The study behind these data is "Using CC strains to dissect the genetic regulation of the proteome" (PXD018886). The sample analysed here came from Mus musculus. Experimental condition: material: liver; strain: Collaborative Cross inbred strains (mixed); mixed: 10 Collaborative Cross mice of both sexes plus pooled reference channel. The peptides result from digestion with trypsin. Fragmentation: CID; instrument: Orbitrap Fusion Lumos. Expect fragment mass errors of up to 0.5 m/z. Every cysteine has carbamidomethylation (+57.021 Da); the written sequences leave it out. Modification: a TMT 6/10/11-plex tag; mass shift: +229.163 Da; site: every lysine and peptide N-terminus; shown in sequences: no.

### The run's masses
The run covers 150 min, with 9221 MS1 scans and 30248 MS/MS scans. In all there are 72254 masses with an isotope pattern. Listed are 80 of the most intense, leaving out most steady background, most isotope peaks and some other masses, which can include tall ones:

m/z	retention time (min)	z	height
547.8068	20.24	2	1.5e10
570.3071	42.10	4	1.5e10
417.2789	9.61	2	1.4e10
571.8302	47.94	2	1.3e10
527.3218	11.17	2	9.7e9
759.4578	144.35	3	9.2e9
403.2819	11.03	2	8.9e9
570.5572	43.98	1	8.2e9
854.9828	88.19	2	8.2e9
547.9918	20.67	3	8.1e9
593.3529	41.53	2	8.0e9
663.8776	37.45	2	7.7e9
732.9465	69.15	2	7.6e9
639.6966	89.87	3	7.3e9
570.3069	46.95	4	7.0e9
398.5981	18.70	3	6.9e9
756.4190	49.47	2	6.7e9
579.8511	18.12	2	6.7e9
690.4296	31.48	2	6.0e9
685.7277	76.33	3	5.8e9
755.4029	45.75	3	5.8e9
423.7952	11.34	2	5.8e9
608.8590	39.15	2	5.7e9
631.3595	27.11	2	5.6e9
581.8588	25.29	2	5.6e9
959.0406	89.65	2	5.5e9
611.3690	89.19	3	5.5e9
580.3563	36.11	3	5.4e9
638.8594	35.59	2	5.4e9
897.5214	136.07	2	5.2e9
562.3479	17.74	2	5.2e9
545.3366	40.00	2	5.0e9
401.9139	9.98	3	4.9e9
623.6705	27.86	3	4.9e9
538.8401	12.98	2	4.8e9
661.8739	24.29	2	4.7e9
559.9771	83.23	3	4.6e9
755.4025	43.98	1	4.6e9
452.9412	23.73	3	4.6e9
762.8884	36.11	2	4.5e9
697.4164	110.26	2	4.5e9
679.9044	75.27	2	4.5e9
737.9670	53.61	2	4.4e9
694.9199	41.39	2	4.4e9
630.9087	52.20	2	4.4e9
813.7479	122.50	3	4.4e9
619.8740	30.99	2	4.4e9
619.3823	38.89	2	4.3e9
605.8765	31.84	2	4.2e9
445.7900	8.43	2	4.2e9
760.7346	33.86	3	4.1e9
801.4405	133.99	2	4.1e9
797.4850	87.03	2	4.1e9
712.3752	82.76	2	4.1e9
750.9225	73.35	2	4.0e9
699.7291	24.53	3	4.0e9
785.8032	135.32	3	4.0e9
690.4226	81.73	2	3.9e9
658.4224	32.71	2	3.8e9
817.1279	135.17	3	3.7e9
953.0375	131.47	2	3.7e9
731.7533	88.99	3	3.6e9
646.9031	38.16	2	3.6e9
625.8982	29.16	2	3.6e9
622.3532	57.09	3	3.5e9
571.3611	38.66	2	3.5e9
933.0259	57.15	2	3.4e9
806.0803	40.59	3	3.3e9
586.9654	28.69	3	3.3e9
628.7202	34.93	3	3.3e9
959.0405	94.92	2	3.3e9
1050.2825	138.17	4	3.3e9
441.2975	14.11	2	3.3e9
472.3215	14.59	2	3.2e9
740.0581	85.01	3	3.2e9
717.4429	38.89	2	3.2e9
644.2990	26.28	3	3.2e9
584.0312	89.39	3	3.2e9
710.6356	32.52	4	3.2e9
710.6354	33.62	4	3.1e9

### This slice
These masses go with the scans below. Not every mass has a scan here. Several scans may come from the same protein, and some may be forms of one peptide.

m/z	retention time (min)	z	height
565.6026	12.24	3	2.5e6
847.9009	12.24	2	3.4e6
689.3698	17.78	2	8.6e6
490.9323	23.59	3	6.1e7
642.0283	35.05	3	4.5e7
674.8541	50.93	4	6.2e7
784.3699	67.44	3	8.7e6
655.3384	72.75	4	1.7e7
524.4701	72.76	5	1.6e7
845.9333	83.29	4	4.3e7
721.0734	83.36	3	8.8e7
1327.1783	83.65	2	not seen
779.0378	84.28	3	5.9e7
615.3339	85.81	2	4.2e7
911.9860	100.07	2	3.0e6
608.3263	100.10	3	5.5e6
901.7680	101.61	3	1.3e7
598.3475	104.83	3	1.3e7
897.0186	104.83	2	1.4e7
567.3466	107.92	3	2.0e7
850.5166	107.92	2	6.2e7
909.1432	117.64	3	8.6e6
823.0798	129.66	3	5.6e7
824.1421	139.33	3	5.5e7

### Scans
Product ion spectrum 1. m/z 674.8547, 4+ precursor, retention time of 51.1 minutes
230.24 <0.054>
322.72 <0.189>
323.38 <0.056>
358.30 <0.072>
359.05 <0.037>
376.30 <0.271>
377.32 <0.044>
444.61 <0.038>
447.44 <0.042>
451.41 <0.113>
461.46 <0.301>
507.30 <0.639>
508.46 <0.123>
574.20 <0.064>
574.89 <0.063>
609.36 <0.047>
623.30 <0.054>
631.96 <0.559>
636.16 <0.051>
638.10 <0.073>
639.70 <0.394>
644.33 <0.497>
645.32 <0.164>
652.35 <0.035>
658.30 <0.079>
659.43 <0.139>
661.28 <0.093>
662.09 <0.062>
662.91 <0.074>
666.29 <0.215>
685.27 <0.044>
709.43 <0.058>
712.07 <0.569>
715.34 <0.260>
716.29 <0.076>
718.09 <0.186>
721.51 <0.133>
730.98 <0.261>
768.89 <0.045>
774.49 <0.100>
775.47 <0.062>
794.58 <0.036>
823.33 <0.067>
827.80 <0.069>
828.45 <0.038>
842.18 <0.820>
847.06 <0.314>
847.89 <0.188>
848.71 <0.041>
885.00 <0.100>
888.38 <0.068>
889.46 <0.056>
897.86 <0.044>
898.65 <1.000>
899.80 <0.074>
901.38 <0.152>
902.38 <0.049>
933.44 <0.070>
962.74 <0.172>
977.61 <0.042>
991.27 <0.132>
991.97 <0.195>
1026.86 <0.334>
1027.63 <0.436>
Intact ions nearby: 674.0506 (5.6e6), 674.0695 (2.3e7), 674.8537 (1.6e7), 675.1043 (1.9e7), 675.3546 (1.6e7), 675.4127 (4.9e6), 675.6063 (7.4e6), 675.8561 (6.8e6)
What each peak is:
m/z 322.72: y3²⁺
m/z 376.30: y1
m/z 377.32: y1 13C
m/z 451.41: y5²⁺
m/z 461.46: b4²⁺
m/z 507.30: y2
m/z 508.46: y2 13C
m/z 631.96: b7²⁺
m/z 644.33: y3
m/z 645.32: y3 13C
m/z 712.07: b8²⁺
m/z 715.34: y4
m/z 716.29: y4 13C
m/z 718.09: y9²⁺
m/z 730.98: b14³⁺
m/z 774.49: b15³⁺
m/z 842.18: b10²⁺
m/z 888.38: y12²⁺
m/z 898.65: b11²⁺
m/z 901.38: y5
m/z 902.38: y5 13C
m/z 991.97: b12²⁺
m/z 1026.86: b13²⁺
Rank 1: YGNKPEDCPYLWAHMK (confidence 99%)

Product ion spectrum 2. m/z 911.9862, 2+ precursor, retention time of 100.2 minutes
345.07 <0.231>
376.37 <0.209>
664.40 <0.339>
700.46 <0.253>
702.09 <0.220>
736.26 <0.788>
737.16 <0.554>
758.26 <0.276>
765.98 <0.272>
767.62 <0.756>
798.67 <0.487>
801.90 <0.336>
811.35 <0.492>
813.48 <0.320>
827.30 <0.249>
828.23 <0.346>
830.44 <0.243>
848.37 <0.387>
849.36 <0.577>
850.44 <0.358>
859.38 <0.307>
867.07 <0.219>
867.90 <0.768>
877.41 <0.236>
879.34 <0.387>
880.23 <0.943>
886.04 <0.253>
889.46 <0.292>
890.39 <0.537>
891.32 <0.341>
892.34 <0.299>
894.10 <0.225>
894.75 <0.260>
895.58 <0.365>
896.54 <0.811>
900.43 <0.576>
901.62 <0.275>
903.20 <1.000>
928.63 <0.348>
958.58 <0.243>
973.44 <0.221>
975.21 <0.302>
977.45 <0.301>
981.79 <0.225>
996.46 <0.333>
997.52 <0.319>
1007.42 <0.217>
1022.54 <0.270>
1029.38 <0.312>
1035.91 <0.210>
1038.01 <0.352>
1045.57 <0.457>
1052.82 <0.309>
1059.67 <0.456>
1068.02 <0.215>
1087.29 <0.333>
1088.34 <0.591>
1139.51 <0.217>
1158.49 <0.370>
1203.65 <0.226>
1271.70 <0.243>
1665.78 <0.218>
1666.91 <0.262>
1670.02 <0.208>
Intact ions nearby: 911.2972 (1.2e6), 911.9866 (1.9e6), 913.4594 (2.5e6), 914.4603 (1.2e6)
What each peak is:
m/z 345.07: b1
m/z 376.37: y1
m/z 664.40: y5
m/z 736.26: b4
m/z 827.30: y6
m/z 849.36: b5
m/z 850.44: b5 13C
m/z 903.20: p-H2O²⁺
m/z 996.46: b6
m/z 1087.29: y8
Rank 1: DLYDIFYSSGGK (confidence 90%)

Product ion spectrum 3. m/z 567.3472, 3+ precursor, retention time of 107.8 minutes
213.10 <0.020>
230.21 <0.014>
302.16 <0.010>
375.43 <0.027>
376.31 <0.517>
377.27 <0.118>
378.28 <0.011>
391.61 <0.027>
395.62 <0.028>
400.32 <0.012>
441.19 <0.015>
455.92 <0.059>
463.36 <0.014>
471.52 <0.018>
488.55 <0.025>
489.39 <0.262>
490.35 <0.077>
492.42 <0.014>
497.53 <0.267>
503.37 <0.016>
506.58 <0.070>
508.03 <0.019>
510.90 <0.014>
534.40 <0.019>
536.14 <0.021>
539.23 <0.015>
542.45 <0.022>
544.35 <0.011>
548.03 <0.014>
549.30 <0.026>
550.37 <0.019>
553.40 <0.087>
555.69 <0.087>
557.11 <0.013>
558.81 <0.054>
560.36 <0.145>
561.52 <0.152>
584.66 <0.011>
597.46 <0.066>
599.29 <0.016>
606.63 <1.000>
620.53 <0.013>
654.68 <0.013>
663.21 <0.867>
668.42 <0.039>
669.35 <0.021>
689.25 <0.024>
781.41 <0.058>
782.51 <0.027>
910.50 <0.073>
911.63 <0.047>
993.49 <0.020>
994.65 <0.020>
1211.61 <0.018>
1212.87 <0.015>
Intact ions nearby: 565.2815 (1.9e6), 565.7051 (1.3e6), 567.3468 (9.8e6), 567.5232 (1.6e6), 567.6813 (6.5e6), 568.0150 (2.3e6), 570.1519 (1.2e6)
What each peak is:
m/z 376.31: y1
m/z 377.27: y1 13C
m/z 395.62: y5²⁺
m/z 455.92: b6²⁺
m/z 489.39: y2
m/z 490.35: y2 13C
m/z 497.53: b7-H2O²⁺
m/z 506.58: b7²⁺
m/z 542.45: y3-H2O
m/z 553.40: b3
m/z 560.36: y3
m/z 561.52: p-H2O³⁺
m/z 597.46: b9-H2O²⁺
m/z 606.63: b9²⁺
m/z 663.21: b10²⁺
m/z 668.42: b4
m/z 669.35: b4 13C
m/z 781.41: b5
m/z 782.51: b5 13C
m/z 910.50: b6
m/z 911.63: b6 13C
Rank 1: PLIDIETEALK (confidence 99%)

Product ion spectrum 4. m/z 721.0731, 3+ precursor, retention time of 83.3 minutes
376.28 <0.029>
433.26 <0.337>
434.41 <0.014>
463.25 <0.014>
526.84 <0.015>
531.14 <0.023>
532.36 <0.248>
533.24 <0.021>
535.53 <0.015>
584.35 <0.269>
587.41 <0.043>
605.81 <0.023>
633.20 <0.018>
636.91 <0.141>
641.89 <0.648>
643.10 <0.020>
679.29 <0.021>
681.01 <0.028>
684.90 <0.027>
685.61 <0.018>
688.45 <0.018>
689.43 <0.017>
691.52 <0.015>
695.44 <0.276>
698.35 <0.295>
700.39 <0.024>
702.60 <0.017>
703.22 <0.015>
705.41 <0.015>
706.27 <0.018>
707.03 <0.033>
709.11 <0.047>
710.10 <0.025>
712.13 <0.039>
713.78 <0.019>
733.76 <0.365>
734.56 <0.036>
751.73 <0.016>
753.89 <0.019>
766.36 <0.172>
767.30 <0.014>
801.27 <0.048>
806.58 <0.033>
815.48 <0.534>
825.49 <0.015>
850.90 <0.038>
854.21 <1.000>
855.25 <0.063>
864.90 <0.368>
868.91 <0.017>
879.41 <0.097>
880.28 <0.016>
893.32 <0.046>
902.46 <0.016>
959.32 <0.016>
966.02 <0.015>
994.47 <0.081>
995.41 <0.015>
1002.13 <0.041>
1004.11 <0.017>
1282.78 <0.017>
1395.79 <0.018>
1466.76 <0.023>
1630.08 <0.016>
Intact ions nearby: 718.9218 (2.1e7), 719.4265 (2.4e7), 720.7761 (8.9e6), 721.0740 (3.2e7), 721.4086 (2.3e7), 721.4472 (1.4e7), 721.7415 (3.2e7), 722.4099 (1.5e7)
What each peak is:
m/z 376.28: y1
m/z 433.26: y2
m/z 434.41: y2 13C
m/z 532.36: y3
m/z 533.24: y3 13C
m/z 584.35: b7²⁺
m/z 641.89: b8²⁺
m/z 695.44: y4
m/z 698.35: b9²⁺
m/z 733.76: b10²⁺
m/z 766.36: y5
m/z 767.30: y5 13C
m/z 806.58: b11-H2O²⁺
m/z 815.48: b11²⁺
m/z 864.90: b12²⁺
m/z 879.41: y6
m/z 880.28: y6 13C
m/z 893.32: b13²⁺
m/z 994.47: y7
m/z 995.41: y7 13C
m/z 1466.76: b10
Rank 1: RLYYNLDDIAYVGK (confidence 99%)

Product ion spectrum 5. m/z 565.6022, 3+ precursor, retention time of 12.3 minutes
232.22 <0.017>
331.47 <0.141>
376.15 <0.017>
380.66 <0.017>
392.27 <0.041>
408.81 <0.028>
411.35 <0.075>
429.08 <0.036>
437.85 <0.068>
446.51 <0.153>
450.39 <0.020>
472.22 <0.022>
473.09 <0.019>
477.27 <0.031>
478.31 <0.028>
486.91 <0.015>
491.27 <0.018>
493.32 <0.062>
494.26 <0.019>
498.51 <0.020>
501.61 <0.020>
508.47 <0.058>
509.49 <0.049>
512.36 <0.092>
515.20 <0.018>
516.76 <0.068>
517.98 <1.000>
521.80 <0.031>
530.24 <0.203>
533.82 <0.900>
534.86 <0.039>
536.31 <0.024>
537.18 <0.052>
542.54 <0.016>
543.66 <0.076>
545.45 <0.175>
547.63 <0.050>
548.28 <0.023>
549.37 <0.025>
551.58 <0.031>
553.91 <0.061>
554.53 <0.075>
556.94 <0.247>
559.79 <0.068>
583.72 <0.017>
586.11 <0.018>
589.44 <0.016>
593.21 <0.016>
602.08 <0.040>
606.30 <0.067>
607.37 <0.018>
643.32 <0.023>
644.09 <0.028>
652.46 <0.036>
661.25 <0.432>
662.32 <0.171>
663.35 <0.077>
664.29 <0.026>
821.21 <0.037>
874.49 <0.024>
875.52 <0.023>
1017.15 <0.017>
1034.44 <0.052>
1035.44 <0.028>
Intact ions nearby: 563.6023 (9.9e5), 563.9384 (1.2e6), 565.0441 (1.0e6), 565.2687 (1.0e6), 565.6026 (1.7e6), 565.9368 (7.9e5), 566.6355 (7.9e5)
What each peak is:
m/z 331.47: y6²⁺
m/z 392.27: y3
m/z 411.35: y7²⁺
m/z 437.85: b6²⁺
m/z 493.32: y4
m/z 494.26: y4 13C
m/z 516.76: y9²⁺
m/z 517.98: b7²⁺
m/z 545.45: y10²⁺
m/z 606.30: b3
m/z 607.37: b3 13C
m/z 652.46: b10²⁺
m/z 661.25: y6
m/z 662.32: y6 13C
m/z 874.49: b6
m/z 1034.44: b7
m/z 1035.44: b7 13C
Rank 1: TFQGPNCPATCGR (confidence 99%)

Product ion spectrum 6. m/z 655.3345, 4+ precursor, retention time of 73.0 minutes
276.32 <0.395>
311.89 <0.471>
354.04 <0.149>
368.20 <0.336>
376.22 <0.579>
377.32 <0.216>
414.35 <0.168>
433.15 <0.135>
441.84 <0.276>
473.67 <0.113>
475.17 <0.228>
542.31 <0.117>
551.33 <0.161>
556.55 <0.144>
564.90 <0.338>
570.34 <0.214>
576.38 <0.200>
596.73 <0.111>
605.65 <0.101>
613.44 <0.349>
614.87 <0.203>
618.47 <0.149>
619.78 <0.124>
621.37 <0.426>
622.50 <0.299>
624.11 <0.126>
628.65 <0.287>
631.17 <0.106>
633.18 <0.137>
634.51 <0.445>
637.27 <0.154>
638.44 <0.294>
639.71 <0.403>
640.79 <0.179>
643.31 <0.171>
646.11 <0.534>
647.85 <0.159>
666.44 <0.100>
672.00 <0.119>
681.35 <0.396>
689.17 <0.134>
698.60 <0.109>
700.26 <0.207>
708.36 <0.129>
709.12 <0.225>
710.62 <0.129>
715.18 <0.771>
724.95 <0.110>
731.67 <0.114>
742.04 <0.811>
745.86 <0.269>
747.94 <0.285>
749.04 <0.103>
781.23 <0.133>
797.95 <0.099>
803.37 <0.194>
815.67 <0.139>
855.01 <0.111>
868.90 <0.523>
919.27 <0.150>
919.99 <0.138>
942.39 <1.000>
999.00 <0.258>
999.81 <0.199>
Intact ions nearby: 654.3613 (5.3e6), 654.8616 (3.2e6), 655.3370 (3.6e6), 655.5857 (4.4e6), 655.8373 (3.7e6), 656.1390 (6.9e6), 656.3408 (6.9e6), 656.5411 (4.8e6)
What each peak is:
m/z 276.32: b3²⁺
m/z 311.89: b4²⁺ or y2
m/z 368.20: b5²⁺
m/z 414.35: b2
m/z 441.84: b6²⁺
m/z 551.33: b3
m/z 564.90: b8²⁺
m/z 570.34: y9²⁺ or b13³⁺
m/z 613.44: b14³⁺
m/z 621.37: y5
m/z 672.00: b10²⁺
m/z 745.86: y12²⁺
m/z 781.23: y6
m/z 797.95: b12²⁺
m/z 803.37: y13²⁺
m/z 855.01: b13²⁺
m/z 868.90: y14²⁺
m/z 942.39: y15²⁺
m/z 999.00: y16²⁺
Rank 1: IAHALFMDITHDNECPIVHR (confidence 99%)

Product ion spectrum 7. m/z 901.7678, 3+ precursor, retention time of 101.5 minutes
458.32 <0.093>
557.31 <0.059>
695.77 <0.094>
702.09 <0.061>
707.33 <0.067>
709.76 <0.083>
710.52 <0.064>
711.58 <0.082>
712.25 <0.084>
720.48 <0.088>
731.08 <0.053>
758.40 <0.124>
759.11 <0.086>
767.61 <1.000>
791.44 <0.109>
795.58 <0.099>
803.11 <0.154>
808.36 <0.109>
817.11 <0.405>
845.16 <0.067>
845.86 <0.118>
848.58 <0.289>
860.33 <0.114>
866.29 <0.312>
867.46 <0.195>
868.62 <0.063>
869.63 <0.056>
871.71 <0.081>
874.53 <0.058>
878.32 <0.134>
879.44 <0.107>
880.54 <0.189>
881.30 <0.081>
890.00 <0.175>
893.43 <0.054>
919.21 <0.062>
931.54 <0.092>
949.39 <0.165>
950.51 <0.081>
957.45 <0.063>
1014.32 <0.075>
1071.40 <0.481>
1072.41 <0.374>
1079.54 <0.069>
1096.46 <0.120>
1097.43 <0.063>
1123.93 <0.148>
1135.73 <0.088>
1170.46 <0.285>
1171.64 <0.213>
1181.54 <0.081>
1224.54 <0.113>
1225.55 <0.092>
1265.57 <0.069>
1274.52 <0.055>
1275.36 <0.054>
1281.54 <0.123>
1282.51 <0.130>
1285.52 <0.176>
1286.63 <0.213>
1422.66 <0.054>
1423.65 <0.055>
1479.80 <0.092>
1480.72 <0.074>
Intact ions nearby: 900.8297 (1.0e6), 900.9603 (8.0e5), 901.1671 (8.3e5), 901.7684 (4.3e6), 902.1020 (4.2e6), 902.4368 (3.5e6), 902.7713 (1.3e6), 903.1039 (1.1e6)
What each peak is:
m/z 458.32: b2
m/z 557.31: b3
m/z 707.33: y6
m/z 709.76: b11²⁺
m/z 712.25: y12²⁺
m/z 758.40: b12-H2O²⁺
m/z 767.61: b12²⁺
m/z 791.44: b5
m/z 808.36: b13-NH3²⁺ or b13-H2O²⁺
m/z 817.11: b13²⁺
m/z 845.86: b14²⁺
m/z 860.33: b6-H2O
m/z 878.32: b6 or y15²⁺
m/z 949.39: b7
m/z 950.51: b7 13C
m/z 1014.32: y8
m/z 1071.40: y9
m/z 1072.41: y9 13C
m/z 1096.46: b8
m/z 1097.43: b8 13C
m/z 1123.93: y20²⁺
m/z 1135.73: b18²⁺
m/z 1170.46: y10
m/z 1171.64: y10 13C
m/z 1224.54: b9
m/z 1225.55: b9 13C
m/z 1281.54: b10
m/z 1285.52: y11
m/z 1422.66: y12
m/z 1423.65: y12 13C
Rank 1: LDVYASAFQGHDVGFCCLGTTR (confidence 99%)

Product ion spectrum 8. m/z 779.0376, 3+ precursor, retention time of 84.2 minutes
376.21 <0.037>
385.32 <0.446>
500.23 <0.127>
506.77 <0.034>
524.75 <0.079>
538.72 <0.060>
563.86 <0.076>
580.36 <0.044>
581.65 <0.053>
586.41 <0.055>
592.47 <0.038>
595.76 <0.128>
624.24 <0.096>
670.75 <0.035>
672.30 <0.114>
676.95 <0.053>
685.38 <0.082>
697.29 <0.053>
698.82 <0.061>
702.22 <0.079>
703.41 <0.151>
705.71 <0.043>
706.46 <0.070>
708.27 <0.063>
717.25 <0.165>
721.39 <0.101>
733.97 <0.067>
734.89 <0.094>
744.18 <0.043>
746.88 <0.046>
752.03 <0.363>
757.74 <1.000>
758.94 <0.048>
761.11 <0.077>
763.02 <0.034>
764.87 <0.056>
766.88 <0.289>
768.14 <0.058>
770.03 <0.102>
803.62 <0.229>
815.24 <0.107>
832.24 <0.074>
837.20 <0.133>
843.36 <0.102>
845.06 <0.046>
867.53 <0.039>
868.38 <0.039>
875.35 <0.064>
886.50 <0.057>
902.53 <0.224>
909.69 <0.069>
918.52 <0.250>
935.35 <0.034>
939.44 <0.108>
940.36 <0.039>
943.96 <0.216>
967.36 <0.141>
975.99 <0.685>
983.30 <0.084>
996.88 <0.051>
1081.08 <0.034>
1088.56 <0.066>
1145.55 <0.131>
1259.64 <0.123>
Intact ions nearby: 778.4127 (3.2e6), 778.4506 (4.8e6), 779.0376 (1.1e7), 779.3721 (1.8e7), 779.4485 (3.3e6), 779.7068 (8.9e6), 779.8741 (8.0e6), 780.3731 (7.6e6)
What each peak is:
m/z 385.32: y3
m/z 500.23: y4
m/z 580.36: a3
m/z 595.76: b8²⁺
m/z 624.24: b9²⁺
m/z 672.30: y6
m/z 698.82: y12²⁺
m/z 703.41: b4-H2O
m/z 717.25: b10²⁺
m/z 721.39: b4
m/z 757.74: b11-H2O²⁺
m/z 766.88: b11²⁺
m/z 902.53: y8
m/z 918.52: b14²⁺
m/z 939.44: b6
m/z 940.36: b6 13C
m/z 975.99: b15²⁺
m/z 1081.08: b17²⁺
m/z 1088.56: y9
m/z 1145.55: y10
m/z 1259.64: y11
Rank 1: ACFLM(ox)AHNGWVMGDDPLR (confidence 99%)

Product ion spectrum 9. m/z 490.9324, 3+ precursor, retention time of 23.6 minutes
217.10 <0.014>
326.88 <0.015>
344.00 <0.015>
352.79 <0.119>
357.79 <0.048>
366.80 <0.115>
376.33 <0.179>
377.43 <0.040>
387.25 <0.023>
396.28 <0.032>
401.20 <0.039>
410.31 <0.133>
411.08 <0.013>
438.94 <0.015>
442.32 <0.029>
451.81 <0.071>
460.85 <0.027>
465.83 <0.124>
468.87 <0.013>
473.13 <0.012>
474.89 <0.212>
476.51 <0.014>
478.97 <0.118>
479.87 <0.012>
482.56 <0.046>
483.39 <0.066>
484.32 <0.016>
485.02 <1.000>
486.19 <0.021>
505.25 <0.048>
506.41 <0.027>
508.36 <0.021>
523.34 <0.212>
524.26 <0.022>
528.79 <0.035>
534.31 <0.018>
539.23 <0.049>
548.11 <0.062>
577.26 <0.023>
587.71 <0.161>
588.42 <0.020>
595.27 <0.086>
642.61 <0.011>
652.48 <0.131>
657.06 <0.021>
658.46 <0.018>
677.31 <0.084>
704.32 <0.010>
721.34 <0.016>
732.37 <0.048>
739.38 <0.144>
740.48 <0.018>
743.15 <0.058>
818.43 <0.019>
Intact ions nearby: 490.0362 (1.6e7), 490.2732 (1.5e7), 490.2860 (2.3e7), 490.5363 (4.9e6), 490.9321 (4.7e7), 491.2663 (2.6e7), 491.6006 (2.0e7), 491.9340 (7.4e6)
What each peak is:
m/z 357.79: b4-H2O²⁺
m/z 366.80: b4²⁺
m/z 376.33: y1
m/z 377.43: y1 13C
m/z 401.20: b5-H2O²⁺
m/z 410.31: b5²⁺
m/z 465.83: b6-H2O²⁺
m/z 474.89: b6²⁺
m/z 485.02: p-H2O³⁺
m/z 508.36: b2
m/z 523.34: y2
m/z 524.26: y2 13C
m/z 577.26: b3-H2O
m/z 595.27: b3
m/z 652.48: y3
m/z 732.37: b4
m/z 739.38: y4
m/z 740.48: y4 13C
Rank 1: FMSHSEFK (confidence 99%)

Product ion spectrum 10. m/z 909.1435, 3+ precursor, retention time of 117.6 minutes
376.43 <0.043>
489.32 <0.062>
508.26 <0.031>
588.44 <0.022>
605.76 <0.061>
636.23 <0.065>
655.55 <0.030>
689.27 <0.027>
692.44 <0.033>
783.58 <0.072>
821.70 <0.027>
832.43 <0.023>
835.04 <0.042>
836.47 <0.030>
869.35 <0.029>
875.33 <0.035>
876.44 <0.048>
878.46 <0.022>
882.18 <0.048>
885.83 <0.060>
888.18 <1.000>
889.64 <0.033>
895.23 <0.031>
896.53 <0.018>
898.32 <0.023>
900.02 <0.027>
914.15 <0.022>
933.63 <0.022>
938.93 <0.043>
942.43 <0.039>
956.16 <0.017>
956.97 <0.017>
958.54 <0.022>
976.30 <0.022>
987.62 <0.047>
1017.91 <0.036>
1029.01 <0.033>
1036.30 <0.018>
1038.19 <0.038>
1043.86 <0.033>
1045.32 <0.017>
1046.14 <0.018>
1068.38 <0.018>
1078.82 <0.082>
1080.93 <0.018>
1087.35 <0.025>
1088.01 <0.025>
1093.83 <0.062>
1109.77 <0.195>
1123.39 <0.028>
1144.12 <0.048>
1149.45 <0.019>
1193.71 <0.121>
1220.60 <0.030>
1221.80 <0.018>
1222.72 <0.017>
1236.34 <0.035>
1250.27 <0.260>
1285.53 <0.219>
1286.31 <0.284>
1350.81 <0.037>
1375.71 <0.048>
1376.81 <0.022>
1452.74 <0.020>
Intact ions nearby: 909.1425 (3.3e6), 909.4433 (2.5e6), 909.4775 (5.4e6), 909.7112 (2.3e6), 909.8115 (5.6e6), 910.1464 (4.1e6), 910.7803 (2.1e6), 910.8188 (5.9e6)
What each peak is:
m/z 508.26: y5
m/z 636.23: b4
m/z 832.43: b6
m/z 889.64: b7
m/z 958.54: b8-H2O
m/z 1109.77: b18²⁺
m/z 1193.71: b20²⁺
m/z 1250.27: b21²⁺
m/z 1285.53: b22²⁺
m/z 1350.81: b11
m/z 1375.71: y12
m/z 1376.81: y12 13C
Rank 1: YGGEPVGSFVQPCLRPLMPAIAH (confidence 99%)

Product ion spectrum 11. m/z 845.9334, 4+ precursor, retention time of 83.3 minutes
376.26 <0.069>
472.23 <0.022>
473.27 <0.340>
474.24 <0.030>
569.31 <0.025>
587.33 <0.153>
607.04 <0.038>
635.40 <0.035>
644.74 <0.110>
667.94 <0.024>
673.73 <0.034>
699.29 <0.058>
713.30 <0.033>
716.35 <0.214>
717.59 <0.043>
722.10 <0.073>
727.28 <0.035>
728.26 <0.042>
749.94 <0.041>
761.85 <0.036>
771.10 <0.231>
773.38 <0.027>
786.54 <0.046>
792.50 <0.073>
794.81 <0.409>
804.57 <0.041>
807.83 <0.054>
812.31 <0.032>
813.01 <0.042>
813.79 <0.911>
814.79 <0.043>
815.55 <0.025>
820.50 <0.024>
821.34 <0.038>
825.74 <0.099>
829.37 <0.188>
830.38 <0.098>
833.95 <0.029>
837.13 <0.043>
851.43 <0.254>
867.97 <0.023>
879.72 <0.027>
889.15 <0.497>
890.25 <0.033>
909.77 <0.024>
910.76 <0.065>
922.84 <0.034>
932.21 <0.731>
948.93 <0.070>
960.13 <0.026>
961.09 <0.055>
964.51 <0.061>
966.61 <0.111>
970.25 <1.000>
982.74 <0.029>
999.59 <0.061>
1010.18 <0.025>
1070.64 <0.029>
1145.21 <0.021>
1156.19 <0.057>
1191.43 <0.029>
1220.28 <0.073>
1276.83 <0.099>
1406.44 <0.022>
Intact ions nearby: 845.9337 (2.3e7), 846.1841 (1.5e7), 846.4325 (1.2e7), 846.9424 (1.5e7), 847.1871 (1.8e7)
What each peak is: nothing assigned
Rank 1: none found

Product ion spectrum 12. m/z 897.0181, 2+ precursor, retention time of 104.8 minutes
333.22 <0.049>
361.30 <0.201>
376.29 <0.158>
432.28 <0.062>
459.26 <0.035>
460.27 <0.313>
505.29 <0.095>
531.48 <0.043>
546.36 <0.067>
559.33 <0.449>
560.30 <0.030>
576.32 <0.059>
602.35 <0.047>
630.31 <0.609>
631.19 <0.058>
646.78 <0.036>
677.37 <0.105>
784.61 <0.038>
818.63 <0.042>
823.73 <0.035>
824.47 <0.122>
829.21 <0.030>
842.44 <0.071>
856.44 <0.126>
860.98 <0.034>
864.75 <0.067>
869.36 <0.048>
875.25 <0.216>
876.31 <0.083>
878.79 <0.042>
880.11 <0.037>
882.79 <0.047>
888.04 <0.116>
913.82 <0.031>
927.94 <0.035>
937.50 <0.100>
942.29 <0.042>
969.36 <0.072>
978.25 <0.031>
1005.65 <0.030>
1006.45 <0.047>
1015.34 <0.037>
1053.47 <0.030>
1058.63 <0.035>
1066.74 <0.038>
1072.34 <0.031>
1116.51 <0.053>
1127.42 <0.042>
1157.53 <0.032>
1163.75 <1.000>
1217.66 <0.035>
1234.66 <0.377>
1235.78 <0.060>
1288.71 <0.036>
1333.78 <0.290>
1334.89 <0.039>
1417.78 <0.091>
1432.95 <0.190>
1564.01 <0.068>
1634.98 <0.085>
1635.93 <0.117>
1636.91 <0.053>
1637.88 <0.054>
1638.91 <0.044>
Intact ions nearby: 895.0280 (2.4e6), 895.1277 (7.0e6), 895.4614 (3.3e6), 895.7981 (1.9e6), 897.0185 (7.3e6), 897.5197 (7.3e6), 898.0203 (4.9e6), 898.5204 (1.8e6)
What each peak is:
m/z 333.22: a1
m/z 361.30: b1
m/z 376.29: y1
m/z 432.28: a2
m/z 460.27: b2
m/z 505.29: y2
m/z 531.48: a3
m/z 559.33: b3
m/z 560.30: b3 13C
m/z 576.32: y3
m/z 602.35: a4
m/z 630.31: b4
m/z 631.19: b4 13C
m/z 677.37: y4
m/z 824.47: y5
m/z 856.44: b6
m/z 888.04: p-H2O²⁺
m/z 937.50: y6
m/z 1116.51: b8
m/z 1163.75: y8
m/z 1234.66: y9
m/z 1235.78: y9 13C
m/z 1288.71: b10
m/z 1333.78: y10
m/z 1334.89: y10 13C
m/z 1417.78: b11
m/z 1432.95: y11
Rank 1: MVVAPELFTAEK (confidence 99%)

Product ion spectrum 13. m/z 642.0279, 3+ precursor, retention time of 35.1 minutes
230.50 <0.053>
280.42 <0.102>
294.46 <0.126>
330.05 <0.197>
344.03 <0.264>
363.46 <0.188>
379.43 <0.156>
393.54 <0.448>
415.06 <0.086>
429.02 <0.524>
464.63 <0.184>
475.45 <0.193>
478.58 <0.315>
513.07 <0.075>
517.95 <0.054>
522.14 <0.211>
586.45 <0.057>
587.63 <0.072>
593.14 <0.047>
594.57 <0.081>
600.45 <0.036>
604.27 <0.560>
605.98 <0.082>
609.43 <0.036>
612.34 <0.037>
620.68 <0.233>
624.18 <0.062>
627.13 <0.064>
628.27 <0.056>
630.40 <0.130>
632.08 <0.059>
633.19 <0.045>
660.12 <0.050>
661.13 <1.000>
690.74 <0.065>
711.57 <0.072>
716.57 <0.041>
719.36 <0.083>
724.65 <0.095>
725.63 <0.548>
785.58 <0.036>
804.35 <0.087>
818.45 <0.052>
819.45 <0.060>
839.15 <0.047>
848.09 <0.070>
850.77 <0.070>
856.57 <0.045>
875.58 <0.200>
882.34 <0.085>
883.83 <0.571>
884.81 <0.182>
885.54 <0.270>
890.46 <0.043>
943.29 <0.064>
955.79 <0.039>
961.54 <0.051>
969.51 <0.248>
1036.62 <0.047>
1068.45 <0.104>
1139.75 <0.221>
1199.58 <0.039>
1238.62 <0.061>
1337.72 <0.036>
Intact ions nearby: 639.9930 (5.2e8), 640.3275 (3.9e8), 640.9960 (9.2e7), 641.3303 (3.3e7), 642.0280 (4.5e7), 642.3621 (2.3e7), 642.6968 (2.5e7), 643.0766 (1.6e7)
What each peak is:
m/z 294.46: b1²⁺
m/z 344.03: b2²⁺
m/z 393.54: b3²⁺
m/z 429.02: b4²⁺
m/z 475.45: y3
m/z 478.58: b5²⁺
m/z 513.07: b6-H2O²⁺
m/z 522.14: b6²⁺
m/z 586.45: y4-H2O
m/z 587.63: b1
m/z 594.57: b7-H2O²⁺
m/z 604.27: y4
m/z 661.13: b8²⁺
m/z 716.57: b9-H2O²⁺
m/z 719.36: y5
m/z 725.63: b9²⁺
m/z 785.58: b3
m/z 818.45: b10²⁺
m/z 856.57: b4
m/z 875.58: b11²⁺
m/z 882.34: y6
m/z 955.79: b5
m/z 969.51: y7
m/z 1068.45: y8
m/z 1139.75: y9
m/z 1238.62: y10
m/z 1337.72: y11
Rank 1: KVVAVSYDEWNR (confidence 99%)

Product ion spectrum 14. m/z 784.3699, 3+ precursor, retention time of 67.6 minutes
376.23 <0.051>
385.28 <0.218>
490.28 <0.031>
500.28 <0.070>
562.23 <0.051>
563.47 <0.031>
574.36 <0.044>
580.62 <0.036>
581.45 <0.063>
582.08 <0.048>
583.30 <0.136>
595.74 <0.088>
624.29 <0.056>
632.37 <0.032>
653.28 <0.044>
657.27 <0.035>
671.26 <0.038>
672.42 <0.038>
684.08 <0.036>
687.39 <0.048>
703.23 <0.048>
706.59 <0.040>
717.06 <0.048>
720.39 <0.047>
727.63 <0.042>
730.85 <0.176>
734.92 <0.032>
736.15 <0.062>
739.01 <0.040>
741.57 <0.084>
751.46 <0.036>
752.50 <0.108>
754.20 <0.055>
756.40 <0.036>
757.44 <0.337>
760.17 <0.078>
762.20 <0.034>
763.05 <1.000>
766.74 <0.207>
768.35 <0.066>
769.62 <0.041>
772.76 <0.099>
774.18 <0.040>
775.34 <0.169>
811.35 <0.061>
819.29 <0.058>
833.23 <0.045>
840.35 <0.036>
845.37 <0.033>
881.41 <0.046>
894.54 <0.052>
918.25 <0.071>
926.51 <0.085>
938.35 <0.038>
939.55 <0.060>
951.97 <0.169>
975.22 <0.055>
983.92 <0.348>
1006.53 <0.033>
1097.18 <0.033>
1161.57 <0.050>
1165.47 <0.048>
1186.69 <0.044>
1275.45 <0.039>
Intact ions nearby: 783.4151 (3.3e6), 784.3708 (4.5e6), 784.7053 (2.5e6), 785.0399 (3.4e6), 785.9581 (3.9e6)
Against scan 8, the neutral mass is about 16.00 Da heavier. Shared peaks include that scan's b6, b8²⁺, b9²⁺, b11²⁺, y3, y4 and y6. Shifted by that mass, divided by the ion's charge: scan 8's b14²⁺ to 926.51, b15²⁺ to 983.92, y10 to 1161.57, y11 to 1275.45.
What each peak is:
m/z 385.28: y3
m/z 500.28: y4
m/z 581.45: y10²⁺
m/z 595.74: b8²⁺
m/z 624.29: b9²⁺
m/z 672.42: y6
m/z 766.74: b11²⁺
m/z 819.29: y7
m/z 926.51: b14²⁺
m/z 939.55: b6
m/z 983.92: b15²⁺
m/z 1161.57: y10
m/z 1275.45: y11
Rank 1: ACFLM(ox)AHNGWVM(ox)GDDPLR (confidence 99%)

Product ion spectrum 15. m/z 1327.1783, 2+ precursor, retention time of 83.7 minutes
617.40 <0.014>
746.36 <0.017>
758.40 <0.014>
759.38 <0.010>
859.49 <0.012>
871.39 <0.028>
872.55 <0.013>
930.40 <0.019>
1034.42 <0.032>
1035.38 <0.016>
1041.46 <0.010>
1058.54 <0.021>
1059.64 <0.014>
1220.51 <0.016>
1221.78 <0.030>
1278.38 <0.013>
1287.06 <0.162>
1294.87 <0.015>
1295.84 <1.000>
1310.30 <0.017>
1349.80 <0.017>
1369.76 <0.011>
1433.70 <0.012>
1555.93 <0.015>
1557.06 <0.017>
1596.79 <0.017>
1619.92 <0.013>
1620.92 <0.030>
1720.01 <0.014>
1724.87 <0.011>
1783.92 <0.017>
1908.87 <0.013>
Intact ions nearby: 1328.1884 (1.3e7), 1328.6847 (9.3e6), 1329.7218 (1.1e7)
What each peak is:
m/z 617.40: y3
m/z 746.36: y4
m/z 859.49: y5
m/z 871.39: b7
m/z 872.55: b7 13C
m/z 1034.42: b8
m/z 1035.38: b8 13C
m/z 1058.54: y7
m/z 1059.64: y7 13C
m/z 1220.51: b10
Rank 1: EGGGNNLYGEEM(ox)VQALEQLK (confidence 99%)

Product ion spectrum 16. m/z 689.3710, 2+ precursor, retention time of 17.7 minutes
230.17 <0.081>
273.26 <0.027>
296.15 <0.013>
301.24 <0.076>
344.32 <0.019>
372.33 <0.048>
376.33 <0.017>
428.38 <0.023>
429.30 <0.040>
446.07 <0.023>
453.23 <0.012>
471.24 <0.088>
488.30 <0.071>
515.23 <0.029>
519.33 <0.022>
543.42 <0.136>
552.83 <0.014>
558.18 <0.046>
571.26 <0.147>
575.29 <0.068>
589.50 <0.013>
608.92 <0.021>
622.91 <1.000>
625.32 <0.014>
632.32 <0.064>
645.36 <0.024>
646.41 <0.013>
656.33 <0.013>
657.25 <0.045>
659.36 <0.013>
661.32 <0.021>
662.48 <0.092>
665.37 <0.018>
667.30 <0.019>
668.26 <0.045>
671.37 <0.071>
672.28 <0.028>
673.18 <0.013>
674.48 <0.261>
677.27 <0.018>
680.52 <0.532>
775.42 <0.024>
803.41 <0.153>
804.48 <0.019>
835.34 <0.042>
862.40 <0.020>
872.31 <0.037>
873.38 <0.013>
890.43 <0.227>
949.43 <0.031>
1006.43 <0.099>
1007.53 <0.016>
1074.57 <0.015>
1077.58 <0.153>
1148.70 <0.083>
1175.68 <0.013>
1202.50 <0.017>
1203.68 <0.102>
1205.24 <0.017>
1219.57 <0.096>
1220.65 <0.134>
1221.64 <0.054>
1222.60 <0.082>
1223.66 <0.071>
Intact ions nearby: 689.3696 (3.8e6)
What each peak is:
m/z 273.26: a1
m/z 301.24: b1
m/z 344.32: a2
m/z 372.33: b2
m/z 429.30: b3
m/z 471.24: y4-NH3
m/z 488.30: y4
m/z 543.42: b4
m/z 575.29: y5
m/z 662.48: a5
m/z 671.37: y6-NH3
m/z 672.28: y6-NH3 13C
m/z 680.52: p-H2O²⁺
m/z 775.42: a6
m/z 803.41: b6
m/z 804.48: b6 13C
m/z 835.34: y7
m/z 890.43: b7
m/z 949.43: y8
m/z 1006.43: y9
m/z 1007.53: y9 13C
m/z 1074.57: b9
m/z 1077.58: y10
m/z 1203.68: b10
Rank 1: AAGNFISPSER (confidence 99%)

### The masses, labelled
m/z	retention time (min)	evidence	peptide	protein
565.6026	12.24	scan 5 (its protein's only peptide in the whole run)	TFQGPNCPATCGR	Aamp (rests on one peptide)
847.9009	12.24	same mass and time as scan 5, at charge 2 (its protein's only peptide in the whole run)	TFQGPNCPATCGR	Aamp (rests on one peptide)
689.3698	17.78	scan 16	AAGNFISPSER	Decr1
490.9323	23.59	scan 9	FMSHSEFK	Gcn1
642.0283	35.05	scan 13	KVVAVSYDEWNR	Agl
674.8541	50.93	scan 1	YGNKPEDCPYLWAHMK	Agl
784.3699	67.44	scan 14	ACFLM(ox)AHNGWVM(ox)GDDPLR	Agl
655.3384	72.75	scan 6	IAHALFMDITHDNECPIVHR	Agl
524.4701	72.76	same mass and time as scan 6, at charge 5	IAHALFMDITHDNECPIVHR	Agl
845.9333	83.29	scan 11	unknown	-
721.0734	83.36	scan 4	RLYYNLDDIAYVGK	Dbt
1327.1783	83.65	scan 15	EGGGNNLYGEEM(ox)VQALEQLK	Gss
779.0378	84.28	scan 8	ACFLM(ox)AHNGWVMGDDPLR	Agl
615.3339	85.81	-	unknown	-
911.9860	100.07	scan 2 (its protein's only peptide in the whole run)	DLYDIFYSSGGK	Znf318 (rests on one peptide)
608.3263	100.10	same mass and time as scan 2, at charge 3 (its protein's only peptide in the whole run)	DLYDIFYSSGGK	Znf318 (rests on one peptide)
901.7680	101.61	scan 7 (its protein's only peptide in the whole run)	LDVYASAFQGHDVGFCCLGTTR	Htatip2 (rests on one peptide)
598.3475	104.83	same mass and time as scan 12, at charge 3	MVVAPELFTAEK	Agl
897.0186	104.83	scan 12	MVVAPELFTAEK	Agl
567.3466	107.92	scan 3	PLIDIETEALK	Dbt
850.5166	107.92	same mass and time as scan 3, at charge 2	PLIDIETEALK	Dbt
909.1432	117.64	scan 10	YGGEPVGSFVQPCLRPLMPAIAH	Agl
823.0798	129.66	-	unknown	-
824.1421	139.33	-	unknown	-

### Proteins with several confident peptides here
- Scans 1, 6, 8, 10, 12, 13 and 14: 6 peptides of Glycogen debranching enzyme (Agl, F8VPN4). These scans cover residues 452-469, 495-510, 596-635, 1318-1329 and 1385-1396 of its 1532 residues.
- Scans 3 and 4: 2 peptides of Lipoamide acyltransferase component of branched-chain alpha-keto acid dehydrogenase complex, mitochondrial (Dbt, P53395). These scans cover residues 120-144 of its 482 residues.